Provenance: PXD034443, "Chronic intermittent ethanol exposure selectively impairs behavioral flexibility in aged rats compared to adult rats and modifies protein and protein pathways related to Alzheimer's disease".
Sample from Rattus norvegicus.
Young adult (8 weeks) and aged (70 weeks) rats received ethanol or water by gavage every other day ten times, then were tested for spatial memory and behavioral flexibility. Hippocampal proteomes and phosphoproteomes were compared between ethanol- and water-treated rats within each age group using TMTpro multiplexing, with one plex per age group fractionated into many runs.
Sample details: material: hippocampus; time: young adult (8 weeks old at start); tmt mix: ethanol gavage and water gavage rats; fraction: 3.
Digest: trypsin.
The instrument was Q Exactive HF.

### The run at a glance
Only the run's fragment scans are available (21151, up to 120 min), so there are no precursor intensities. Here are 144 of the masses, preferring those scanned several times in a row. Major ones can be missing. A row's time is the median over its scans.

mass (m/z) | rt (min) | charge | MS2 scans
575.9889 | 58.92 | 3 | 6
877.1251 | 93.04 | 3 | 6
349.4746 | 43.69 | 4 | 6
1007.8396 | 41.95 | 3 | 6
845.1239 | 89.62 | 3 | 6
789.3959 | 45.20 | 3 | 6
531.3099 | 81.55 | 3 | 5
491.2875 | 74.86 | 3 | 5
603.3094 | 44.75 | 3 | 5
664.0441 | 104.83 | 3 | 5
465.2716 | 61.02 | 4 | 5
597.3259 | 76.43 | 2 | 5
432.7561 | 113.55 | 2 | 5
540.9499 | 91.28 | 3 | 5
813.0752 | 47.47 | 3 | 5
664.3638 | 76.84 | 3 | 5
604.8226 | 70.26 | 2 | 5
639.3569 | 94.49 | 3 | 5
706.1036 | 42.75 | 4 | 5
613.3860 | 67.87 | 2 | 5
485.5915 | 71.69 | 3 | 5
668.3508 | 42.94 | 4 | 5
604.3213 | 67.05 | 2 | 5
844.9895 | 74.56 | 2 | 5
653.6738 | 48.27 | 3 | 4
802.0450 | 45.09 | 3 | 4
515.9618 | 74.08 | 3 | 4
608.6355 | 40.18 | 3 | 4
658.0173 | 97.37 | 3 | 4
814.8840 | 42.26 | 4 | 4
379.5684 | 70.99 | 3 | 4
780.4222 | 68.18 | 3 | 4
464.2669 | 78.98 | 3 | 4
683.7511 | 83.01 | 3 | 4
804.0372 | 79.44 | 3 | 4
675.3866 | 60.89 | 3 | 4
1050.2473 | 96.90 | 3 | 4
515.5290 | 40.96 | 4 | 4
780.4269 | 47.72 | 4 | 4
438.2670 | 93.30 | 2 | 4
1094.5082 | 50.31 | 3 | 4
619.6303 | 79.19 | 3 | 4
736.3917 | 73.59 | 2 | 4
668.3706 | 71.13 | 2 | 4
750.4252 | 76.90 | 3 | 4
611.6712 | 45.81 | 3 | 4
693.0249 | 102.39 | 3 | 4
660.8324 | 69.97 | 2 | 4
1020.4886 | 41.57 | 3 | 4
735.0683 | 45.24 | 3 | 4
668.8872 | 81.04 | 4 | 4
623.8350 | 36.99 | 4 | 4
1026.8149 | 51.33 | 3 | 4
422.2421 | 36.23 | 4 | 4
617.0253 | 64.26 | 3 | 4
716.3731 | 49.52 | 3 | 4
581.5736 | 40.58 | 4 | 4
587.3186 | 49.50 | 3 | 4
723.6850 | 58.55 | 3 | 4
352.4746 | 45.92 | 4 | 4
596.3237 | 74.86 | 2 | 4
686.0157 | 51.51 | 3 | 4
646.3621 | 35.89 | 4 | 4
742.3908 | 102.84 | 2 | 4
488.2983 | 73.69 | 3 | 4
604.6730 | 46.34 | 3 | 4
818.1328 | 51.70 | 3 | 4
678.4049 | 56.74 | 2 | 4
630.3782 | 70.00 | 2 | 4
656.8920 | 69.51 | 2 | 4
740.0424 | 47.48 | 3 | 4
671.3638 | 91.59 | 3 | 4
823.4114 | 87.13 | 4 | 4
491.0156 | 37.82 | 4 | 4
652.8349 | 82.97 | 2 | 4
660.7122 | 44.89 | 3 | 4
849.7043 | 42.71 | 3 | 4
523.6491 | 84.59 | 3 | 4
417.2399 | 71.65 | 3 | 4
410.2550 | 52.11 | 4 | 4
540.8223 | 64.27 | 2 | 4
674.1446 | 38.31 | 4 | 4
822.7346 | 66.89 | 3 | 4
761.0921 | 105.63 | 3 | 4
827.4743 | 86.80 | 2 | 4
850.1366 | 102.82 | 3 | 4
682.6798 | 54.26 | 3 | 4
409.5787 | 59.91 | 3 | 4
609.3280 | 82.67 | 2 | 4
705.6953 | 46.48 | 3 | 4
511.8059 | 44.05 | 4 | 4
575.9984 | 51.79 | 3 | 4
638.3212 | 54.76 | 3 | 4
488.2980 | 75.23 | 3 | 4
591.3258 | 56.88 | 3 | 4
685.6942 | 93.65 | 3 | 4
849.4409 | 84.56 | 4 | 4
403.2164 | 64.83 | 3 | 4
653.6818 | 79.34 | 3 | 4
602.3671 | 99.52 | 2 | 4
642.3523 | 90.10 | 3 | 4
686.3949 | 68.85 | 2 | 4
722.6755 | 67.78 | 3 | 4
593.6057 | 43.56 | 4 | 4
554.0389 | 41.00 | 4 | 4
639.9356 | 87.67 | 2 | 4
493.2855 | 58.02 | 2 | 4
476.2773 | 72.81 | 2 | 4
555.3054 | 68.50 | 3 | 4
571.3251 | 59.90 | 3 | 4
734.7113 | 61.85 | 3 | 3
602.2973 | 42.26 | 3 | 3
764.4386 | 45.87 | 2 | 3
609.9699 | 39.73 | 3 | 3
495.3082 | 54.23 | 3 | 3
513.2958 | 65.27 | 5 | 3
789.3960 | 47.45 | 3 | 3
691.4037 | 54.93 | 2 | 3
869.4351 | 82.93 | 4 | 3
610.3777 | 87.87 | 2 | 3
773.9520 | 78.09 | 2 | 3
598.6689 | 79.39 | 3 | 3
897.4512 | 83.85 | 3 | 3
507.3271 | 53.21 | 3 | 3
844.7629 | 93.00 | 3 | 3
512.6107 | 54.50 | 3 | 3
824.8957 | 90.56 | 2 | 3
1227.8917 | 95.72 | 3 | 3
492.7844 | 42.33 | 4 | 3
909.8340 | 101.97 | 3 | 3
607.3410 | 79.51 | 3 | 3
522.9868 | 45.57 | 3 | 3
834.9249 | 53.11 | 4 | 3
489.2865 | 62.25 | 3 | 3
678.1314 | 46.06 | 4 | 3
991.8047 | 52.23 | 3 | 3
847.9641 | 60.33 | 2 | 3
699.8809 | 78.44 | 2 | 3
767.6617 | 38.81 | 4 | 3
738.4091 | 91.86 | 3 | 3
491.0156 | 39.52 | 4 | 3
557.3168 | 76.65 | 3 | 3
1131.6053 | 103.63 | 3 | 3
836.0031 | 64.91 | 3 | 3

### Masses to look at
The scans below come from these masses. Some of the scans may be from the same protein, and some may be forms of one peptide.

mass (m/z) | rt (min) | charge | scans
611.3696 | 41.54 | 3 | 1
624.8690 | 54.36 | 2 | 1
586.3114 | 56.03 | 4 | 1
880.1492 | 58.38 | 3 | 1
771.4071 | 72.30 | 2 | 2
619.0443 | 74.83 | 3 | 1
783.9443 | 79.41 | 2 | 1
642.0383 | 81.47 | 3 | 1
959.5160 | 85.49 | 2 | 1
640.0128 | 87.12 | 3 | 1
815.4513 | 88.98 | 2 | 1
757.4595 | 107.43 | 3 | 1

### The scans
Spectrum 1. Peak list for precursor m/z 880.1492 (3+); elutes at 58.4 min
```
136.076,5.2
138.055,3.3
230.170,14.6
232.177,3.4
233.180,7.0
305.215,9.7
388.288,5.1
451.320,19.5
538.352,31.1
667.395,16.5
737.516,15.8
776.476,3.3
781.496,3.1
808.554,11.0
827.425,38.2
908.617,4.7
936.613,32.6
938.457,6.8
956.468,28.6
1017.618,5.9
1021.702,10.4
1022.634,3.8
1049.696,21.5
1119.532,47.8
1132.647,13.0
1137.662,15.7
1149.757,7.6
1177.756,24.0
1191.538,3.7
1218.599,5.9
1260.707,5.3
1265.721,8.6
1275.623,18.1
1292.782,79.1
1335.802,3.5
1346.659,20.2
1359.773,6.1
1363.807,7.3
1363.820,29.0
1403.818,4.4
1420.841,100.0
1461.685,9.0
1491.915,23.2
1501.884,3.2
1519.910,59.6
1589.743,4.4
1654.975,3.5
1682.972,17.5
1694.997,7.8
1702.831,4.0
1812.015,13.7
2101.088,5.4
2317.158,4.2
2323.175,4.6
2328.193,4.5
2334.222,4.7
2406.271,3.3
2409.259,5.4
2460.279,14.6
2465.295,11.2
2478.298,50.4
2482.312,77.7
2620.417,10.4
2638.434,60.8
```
Best match: [TMTpro]-K[TMTpro]AQLQDAGVYEC[Carbamidomethyl]ESK[TMTpro]
Chance of being right: 99%
Protein: Vascular cell adhesion protein 1 (Vcam1, P29534)
Peaks accounted for: y1 (451.320), y2 (538.352), y3 (667.395), y4 (827.425), y5 (956.468), y6 (1119.532), y7 (1218.599), y8 (1275.623), y9 (1346.659), y10 (1461.685), y11 (1589.743), y12 (1702.831), b1 (737.516), b2 (808.554), b3 (936.613), b4 (1049.696), b5 (1177.756), b6 (1292.782), b7 (1363.820), b8 (1420.841), b9 (1519.910), b10 (1682.972), b11 (1812.015), b13 (2101.088), y5-H2O (938.457), b8-NH3 (1403.818), a3 (908.617), a4 (1021.702), a5 (1149.757), a9 (1491.915), a10 (1654.975), precursor (2638.434), Y immonium (136.076), cleaved tag (305.215)

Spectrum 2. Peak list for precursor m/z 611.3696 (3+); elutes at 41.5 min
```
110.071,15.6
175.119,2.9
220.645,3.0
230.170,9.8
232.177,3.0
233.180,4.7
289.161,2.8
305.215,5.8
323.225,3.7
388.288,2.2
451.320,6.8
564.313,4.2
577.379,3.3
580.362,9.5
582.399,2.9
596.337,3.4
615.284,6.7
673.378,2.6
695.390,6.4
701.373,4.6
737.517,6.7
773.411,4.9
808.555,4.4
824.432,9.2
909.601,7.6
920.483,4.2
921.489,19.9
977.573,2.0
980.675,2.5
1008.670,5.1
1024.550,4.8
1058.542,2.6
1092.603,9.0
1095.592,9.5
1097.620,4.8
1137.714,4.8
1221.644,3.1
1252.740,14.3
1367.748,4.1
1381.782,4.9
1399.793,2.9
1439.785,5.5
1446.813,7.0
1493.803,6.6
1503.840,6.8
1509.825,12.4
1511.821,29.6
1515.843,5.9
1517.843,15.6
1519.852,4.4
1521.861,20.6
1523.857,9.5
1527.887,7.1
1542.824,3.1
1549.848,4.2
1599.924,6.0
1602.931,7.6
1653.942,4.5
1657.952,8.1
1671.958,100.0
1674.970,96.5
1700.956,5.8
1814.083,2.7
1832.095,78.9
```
Best match: [TMTpro]-K[TMTpro]ATVEDEK[TMTpro]
Chance of being right: 90%
Protein: Heat shock cognate 71 kDa protein (Hspa8, P63018)
Peaks accounted for: y1 (451.320), y2 (580.362), y3 (695.390), y4 (824.432), y6 (1024.550), y7 (1095.592), b1 (737.517), b2 (808.555), b3 (909.601), b4 (1008.670), b5 (1137.714), b6 (1252.740), b7 (1381.782), a4 (980.675), precursor (1832.095), cleaved tag (305.215)

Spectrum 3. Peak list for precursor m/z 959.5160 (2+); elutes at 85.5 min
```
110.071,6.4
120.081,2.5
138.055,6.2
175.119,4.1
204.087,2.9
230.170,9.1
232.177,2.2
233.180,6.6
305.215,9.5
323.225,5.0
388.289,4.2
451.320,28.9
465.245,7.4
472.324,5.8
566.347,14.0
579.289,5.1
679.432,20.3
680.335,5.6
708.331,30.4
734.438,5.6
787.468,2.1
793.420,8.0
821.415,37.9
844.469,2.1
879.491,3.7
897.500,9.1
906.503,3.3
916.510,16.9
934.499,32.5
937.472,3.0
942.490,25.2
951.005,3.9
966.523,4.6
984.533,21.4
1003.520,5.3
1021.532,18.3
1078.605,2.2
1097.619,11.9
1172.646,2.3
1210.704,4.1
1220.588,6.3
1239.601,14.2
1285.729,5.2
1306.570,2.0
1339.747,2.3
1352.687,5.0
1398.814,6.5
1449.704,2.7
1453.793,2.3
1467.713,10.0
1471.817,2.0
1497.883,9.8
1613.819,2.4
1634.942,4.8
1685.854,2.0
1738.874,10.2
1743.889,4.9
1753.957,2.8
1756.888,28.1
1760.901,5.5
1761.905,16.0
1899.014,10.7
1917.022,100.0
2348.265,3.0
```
Best match: [TMTpro]-C[Carbamidomethyl]NEIISW[Dioxidation]LDK[TMTpro]
Chance of being right: 90%
Protein: Heat shock cognate 71 kDa protein (Hspa8, P63018)
Peaks accounted for: y1 (451.320), y2 (566.347), y3 (679.432), y4 (897.500), y5 (984.533), y6 (1097.619), y7 (1210.704), y8 (1339.747), y9 (1453.793), b1 (465.245), b2 (579.289), b3 (708.331), b4 (821.415), b5 (934.499), b6 (1021.532), b7 (1239.601), b8 (1352.687), b9 (1467.713), y4-H2O (879.491), y5-H2O (966.523), b6-H2O (1003.520), b9-H2O (1449.704), a3 (680.335), a4 (793.420), a5 (906.503), precursor-NH3^2 (951.005), cleaved tag (305.215)

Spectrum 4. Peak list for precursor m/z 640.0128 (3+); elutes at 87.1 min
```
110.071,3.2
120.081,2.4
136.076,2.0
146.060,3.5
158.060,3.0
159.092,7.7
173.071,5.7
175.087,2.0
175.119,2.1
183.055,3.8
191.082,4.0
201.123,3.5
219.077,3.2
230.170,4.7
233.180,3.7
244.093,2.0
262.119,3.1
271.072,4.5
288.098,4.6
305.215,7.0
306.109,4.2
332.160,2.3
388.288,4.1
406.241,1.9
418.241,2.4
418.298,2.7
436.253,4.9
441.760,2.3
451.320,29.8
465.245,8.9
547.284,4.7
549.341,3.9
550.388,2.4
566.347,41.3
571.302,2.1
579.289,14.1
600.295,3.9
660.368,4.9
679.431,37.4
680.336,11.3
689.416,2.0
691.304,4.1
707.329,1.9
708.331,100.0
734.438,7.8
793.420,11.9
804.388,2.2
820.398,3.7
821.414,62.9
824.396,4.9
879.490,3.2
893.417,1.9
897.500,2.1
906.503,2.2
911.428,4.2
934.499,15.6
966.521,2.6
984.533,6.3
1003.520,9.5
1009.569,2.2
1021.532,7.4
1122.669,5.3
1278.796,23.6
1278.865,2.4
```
The same neutral mass as scan 3, in a different charge state, but 2 min later. The peaks in common include that scan's b4, b5, b6, y1, y2, y3, y4 and y5.
Best match: [TMTpro]-C[Carbamidomethyl]NEIISW[Dioxidation]LDK[TMTpro]
Chance of being right: 90%
Protein: Heat shock cognate 71 kDa protein (Hspa8, P63018)
Peaks accounted for: y1 (451.320), y2 (566.347), y3 (679.431), y4 (897.500), y5 (984.533), b1 (465.245), b2 (579.289), b3 (708.331), b4 (821.414), b5 (934.499), b6 (1021.532), y4-H2O (879.490), y5-H2O (966.521), b3-NH3 (691.304), b4-NH3 (804.388), b6-H2O (1003.520), a3 (680.336), a4 (793.420), a5 (906.503), int IS (201.123), int NE (244.093), int SW[Dioxidation]-H2O (288.098), int SW[Dioxidation] (306.109), int W[Dioxidation]L (332.160), W immonium (159.092), cleaved tag (305.215)

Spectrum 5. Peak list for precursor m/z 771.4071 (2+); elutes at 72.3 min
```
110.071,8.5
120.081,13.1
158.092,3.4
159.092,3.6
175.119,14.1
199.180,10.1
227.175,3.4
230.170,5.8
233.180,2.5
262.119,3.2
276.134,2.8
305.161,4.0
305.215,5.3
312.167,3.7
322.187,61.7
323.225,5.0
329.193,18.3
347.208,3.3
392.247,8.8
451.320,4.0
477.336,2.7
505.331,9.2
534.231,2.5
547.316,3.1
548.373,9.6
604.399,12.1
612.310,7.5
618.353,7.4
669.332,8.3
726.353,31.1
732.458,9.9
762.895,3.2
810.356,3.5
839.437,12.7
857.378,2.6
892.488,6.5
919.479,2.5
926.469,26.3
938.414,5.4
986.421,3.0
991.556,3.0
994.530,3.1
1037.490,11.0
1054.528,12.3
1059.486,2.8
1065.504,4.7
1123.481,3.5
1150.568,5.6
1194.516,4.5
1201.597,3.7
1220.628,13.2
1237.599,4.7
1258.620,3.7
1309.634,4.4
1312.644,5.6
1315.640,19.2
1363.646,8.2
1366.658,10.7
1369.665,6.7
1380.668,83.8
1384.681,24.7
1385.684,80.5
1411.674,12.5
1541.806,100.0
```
Best match: [TMTpro]-SIVQC[Carbamidomethyl]VNDFR
Chance of being right: 99%
Protein: DDHD domain containing 2 (Ddhd2, D3ZJ91)
Peaks accounted for: y1 (175.119), y2 (322.187), y6 (810.356), y7 (938.414), y8 (1037.490), y9 (1150.568), b1 (392.247), b2 (505.331), b3 (604.399), b4 (732.458), b5 (892.488), b6 (991.556), b8 (1220.628), y1-NH3 (158.092), y2-NH3 (305.161), y4-NH3 (534.231), a2 (477.336), precursor-NH3^2 (762.895), precursor (1541.806), F immonium (120.081), cleaved tag (305.215)

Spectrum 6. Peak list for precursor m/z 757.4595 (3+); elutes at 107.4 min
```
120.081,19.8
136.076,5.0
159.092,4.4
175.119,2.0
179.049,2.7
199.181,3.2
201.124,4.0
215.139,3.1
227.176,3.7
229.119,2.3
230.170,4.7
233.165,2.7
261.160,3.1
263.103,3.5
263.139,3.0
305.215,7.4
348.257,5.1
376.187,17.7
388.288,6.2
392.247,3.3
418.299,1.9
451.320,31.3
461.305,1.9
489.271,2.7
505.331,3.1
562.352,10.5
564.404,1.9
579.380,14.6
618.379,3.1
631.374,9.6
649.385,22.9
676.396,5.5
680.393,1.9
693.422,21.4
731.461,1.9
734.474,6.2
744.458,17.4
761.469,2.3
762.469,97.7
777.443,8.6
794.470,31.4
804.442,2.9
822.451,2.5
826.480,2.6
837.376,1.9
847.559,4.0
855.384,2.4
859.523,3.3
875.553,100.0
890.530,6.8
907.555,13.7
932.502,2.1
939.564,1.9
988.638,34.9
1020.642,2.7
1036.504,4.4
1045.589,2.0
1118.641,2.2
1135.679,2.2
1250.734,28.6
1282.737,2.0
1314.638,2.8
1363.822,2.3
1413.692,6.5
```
Best match: [TMTpro]-SLGSLILFDILTNQK[TMTpro]
Chance of being right: 99%
Protein: DDHD domain containing 2 (Ddhd2, D3ZJ91)
Peaks accounted for: y1 (451.320), y2 (579.380), y3 (693.422), y4 (794.470), y5 (907.555), y6 (1020.642), y8 (1282.737), b1 (392.247), b2 (505.331), b3 (562.352), b4 (649.385), b5 (762.469), b6 (875.553), b7 (988.638), b9 (1250.734), b10 (1363.822), y3-NH3 (676.396), y4-NH3 (777.443), y5-NH3 (890.530), y7-NH3 (1118.641), b4-H2O (631.374), b5-H2O (744.458), a5 (734.474), a6 (847.559), precursor^2 (1135.679), int LI-CO (199.181), int SL (201.124), int LT (215.139), int LI (227.176), int DI (229.119), int LF-CO (233.165), int LF (261.160), int FD (263.103), int LFD (376.187), int ILFD (489.271), F immonium (120.081), cleaved tag (305.215)

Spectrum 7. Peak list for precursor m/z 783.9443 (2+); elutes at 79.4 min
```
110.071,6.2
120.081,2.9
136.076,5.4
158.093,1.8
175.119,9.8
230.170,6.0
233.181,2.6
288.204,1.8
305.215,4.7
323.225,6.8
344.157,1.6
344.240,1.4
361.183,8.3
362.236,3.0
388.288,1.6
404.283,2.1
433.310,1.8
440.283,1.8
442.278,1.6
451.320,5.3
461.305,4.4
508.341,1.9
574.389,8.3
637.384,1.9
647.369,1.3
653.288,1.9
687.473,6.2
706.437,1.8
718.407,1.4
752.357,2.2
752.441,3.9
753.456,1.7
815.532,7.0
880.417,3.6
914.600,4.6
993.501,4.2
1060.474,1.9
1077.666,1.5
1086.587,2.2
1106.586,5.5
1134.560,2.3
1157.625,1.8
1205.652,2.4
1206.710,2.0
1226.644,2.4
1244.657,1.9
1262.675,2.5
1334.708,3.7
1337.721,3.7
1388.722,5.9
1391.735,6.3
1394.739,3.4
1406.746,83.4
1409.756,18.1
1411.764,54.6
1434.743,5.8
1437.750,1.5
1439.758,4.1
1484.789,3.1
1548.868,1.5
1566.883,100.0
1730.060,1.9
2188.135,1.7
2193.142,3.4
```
Best match: [TMTpro]-GVLIQVYEGER
Chance of being right: 99%
Protein: Heat shock cognate 71 kDa protein (Hspa8, P63018) (or a close relative)
Peaks accounted for: y1 (175.119), y3 (361.183), y5 (653.288), y6 (752.357), y7 (880.417), y8 (993.501), y9 (1106.586), y10 (1205.652), b1 (362.236), b2 (461.305), b3 (574.389), b4 (687.473), b5 (815.532), b6 (914.600), b7 (1077.666), b8 (1206.710), y1-NH3 (158.093), y3-NH3 (344.157), a2 (433.310), precursor (1566.883), Y immonium (136.076), cleaved tag (305.215)

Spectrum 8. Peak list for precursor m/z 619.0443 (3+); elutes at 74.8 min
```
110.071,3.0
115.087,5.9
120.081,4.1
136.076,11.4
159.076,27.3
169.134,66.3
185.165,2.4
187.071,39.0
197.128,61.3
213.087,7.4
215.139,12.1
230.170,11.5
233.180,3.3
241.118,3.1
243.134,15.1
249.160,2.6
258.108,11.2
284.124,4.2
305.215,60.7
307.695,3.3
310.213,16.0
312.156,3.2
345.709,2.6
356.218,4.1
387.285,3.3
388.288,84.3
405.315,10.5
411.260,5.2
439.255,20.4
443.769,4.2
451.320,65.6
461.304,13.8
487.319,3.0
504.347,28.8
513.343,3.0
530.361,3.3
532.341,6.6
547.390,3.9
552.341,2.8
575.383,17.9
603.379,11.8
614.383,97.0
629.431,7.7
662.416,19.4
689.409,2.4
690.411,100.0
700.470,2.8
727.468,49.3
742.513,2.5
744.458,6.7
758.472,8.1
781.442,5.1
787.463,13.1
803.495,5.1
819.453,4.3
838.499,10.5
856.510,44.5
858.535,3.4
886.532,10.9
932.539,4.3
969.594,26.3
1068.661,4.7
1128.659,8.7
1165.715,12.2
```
Best match: DAAK[TMTpro]PVIELYK[TMTpro]
Chance of being right: 99%
Protein: Adenylate kinase 4, mitochondrial (Ak4, Q9WUS0)
Peaks accounted for: y1 (451.320), y2 (614.383), y2^2 (307.695), y3 (727.468), y4 (856.510), y5 (969.594), y6 (1068.661), y7 (1165.715), b2 (187.071), b3 (258.108), b4 (690.411), b4^2 (345.709), b5 (787.463), b6 (886.532), b6^2 (443.769), b8 (1128.659), y4-H2O (838.499), a2 (159.076), a4 (662.416), a6 (858.535), int PV-CO (169.134), int PV (197.128), int IE-CO (215.139), int IE (243.134), int PVI (310.213), int IEL (356.218), int PVIE (439.255), int AK[TMTpro] (504.347), int K[TMTpro]P (530.361), int PVIEL (552.341), int AAK[TMTpro] (575.383), int K[TMTpro]PV (629.431), int AK[TMTpro]PV (700.470), int K[TMTpro]PVI (742.513), Y immonium (136.076), cleaved tag (305.215)

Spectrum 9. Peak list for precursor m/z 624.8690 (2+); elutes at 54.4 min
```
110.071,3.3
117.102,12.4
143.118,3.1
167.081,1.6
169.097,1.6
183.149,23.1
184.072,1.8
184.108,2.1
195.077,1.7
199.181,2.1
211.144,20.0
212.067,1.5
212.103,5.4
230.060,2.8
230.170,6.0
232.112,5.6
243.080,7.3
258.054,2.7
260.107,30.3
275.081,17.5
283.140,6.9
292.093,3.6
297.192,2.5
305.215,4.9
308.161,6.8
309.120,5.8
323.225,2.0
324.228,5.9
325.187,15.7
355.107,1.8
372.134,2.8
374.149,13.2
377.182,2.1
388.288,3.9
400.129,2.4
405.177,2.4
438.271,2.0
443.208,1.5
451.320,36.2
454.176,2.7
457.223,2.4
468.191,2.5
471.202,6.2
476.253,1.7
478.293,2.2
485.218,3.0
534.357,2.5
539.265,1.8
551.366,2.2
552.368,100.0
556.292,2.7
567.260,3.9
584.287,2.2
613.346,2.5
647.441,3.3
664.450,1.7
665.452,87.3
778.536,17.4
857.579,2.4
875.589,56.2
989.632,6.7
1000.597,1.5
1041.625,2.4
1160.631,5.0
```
Best match: VC[Carbamidomethyl]NPIITK[TMTpro]
Chance of being right: 99%
Protein: Heat shock cognate 71 kDa protein (Hspa8, P63018)
Peaks accounted for: y1 (451.320), y2 (552.368), y3 (665.452), y4 (778.536), y5 (875.589), y6 (989.632), b2 (260.107), b3 (374.149), b4 (471.202), b5 (584.287), y2-H2O (534.357), y3-H2O (647.441), y5-H2O (857.579), b4-NH3 (454.176), b5-NH3 (567.260), a2 (232.112), a4 (443.208), a5 (556.292), int PI-CO (183.149), int NP-CO (184.108), int PI (211.144), int NP (212.103), int C[Carbamidomethyl]N (275.081), int PII (324.228), int NPI (325.187), int C[Carbamidomethyl]NP (372.134), int NPII (438.271), int C[Carbamidomethyl]NPI (485.218), cleaved tag (305.215)

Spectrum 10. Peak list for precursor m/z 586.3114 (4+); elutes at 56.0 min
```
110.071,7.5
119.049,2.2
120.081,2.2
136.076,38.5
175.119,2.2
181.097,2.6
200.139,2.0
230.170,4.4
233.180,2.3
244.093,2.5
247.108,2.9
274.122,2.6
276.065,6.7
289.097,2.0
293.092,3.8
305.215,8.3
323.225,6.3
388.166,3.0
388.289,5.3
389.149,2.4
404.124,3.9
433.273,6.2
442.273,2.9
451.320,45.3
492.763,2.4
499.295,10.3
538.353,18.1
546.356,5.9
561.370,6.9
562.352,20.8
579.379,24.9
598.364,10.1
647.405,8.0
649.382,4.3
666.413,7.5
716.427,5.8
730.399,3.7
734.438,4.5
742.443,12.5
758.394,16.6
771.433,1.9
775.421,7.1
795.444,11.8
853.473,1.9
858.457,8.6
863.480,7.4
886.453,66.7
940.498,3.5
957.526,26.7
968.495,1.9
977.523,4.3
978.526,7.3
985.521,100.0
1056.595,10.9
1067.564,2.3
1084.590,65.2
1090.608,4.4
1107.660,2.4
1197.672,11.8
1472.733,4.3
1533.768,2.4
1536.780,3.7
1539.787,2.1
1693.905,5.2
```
Best match: [TMTpro]-GHVC[Carbamidomethyl]QVVIC[Carbamidomethyl]DQYQK[TMTpro]
Chance of being right: 98%
Protein: Divergent protein kinase domain 1B (Dipk1b, Q5FVL3)
Peaks accounted for: y1 (451.320), y2 (579.379), y3 (742.443), b2 (499.295), b3 (598.364), b4 (758.394), b5 (886.453), b6 (985.521), b7 (1084.590), b8 (1197.672), b10 (1472.733), y2-H2O (561.370), y2-NH3 (562.352), y4-NH3 (853.473), b6-NH3 (968.495), b7-NH3 (1067.564), a4 (730.399), a5 (858.457), a6 (957.526), a7 (1056.595), int DQ (244.093), int IC[Carbamidomethyl] (274.122), int C[Carbamidomethyl]D (276.065), int C[Carbamidomethyl]Q (289.097), int VC[Carbamidomethyl]Q (388.166), int IC[Carbamidomethyl]D (389.149), int C[Carbamidomethyl]DQ (404.124), H immonium (110.071), Y immonium (136.076), cleaved tag (305.215)
Another precursor seems to contribute: [TMTpro]-QLTSENLQSK[TMTpro]/3 at m/z 586.01, with y2 (538.353), b2 (546.356), b3 (647.405), y3 (666.413), b4 (734.438), b5 (863.480), b6 (977.523), b7 (1090.608)

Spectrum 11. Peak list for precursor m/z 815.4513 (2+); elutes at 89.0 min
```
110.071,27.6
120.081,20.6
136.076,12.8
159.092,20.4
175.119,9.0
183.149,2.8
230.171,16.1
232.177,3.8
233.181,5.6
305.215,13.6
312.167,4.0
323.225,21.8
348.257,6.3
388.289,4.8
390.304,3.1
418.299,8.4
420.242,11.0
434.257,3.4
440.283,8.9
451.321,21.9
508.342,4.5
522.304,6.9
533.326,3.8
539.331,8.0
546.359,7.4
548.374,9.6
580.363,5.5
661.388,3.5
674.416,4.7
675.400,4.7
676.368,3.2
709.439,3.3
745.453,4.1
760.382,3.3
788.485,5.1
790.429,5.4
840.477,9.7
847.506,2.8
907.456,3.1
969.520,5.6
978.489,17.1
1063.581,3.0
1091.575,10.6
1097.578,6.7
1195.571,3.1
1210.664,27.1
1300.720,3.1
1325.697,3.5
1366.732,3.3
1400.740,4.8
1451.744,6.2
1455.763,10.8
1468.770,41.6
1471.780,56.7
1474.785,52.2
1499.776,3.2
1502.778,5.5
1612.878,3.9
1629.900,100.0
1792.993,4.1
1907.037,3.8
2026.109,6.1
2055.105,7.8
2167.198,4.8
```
Best match: [TMTpro]-DLQEMGIPLGPR
Chance of being right: 99%
Protein: DDHD domain containing 2 (Ddhd2, D3ZJ91)
Peaks accounted for: y1 (175.119), y5 (539.331), y7 (709.439), y8 (840.477), y9 (969.520), y10 (1097.578), y11 (1210.664), b1 (420.242), b2 (533.326), b3 (661.388), b4 (790.429), b6 (978.489), b7 (1091.575), y3-NH3 (312.167), y5-NH3 (522.304), a7 (1063.581), precursor (1629.900), cleaved tag (305.215)

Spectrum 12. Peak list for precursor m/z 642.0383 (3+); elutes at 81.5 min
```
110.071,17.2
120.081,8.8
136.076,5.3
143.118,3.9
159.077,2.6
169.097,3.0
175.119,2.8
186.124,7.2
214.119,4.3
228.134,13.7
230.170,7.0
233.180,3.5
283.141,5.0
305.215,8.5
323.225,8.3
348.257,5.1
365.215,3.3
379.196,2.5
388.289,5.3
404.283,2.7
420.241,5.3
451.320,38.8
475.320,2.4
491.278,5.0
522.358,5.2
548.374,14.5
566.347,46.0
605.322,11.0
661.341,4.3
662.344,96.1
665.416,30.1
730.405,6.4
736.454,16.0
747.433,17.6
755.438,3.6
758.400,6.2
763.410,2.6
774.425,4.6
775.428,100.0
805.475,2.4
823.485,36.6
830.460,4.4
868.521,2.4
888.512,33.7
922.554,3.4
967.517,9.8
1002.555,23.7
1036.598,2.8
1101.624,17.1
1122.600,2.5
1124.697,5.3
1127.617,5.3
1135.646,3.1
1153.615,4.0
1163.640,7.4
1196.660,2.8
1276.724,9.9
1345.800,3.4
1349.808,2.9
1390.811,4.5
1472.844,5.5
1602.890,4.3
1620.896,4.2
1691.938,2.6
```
Best match: [TMTpro]-DANGILNVSAVDK[TMTpro]
Chance of being right: 99%
Protein: Heat shock cognate 71 kDa protein (Hspa8, P63018)
Peaks accounted for: y1 (451.320), y2 (566.347), y3 (665.416), y4 (736.454), y5 (823.485), y6 (922.554), y7 (1036.598), b1 (420.241), b2 (491.278), b3 (605.322), b4 (662.344), b5 (775.428), b6 (888.512), b7 (1002.555), b8 (1101.624), y5-H2O (805.475), b5-NH3 (758.400), a5 (747.433), int SA (159.077), int NV-CO (186.124), int NV (214.119), int LN (228.134), cleaved tag (305.215)

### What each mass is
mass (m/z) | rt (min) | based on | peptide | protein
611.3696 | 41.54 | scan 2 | [TMTpro]-K[TMTpro]ATVEDEK[TMTpro] | Hspa8
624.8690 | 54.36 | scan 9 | VC[Carbamidomethyl]NPIITK[TMTpro] | Hspa8
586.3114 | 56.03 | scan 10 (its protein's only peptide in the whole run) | [TMTpro]-GHVC[Carbamidomethyl]QVVIC[Carbamidomethyl]DQYQK[TMTpro] | Dipk1b (rests on one peptide)
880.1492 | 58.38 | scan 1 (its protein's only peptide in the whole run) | [TMTpro]-K[TMTpro]AQLQDAGVYEC[Carbamidomethyl]ESK[TMTpro] | Vcam1 (rests on one peptide)
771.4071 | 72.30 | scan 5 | [TMTpro]-SIVQC[Carbamidomethyl]VNDFR | Ddhd2
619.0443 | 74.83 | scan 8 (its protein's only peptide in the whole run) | DAAK[TMTpro]PVIELYK[TMTpro] | Ak4 (rests on one peptide)
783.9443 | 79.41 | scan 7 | [TMTpro]-GVLIQVYEGER | Hspa8 (or a close relative)
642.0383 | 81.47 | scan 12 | [TMTpro]-DANGILNVSAVDK[TMTpro] | Hspa8
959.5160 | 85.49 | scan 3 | [TMTpro]-C[Carbamidomethyl]NEIISW[Dioxidation]LDK[TMTpro] | Hspa8
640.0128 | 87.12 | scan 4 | [TMTpro]-C[Carbamidomethyl]NEIISW[Dioxidation]LDK[TMTpro] | Hspa8
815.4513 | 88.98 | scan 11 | [TMTpro]-DLQEMGIPLGPR | Ddhd2
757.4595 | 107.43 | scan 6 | [TMTpro]-SLGSLILFDILTNQK[TMTpro] | Ddhd2

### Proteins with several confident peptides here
- Scans 2, 3, 4, 7, 9 and 12: 5 peptides of Heat shock cognate 71 kDa protein (Hspa8, P63018). These scans cover residues 437-447, 481-493, 550-557, 574-583 and 602-609 of its 646 residues. 1 of the peptides could also come from a close relative.
- Scans 5, 6 and 11: 3 peptides of DDHD domain containing 2 (Ddhd2, D3ZJ91). These scans cover residues 233-242, 351-365 and 423-434 of its 699 residues.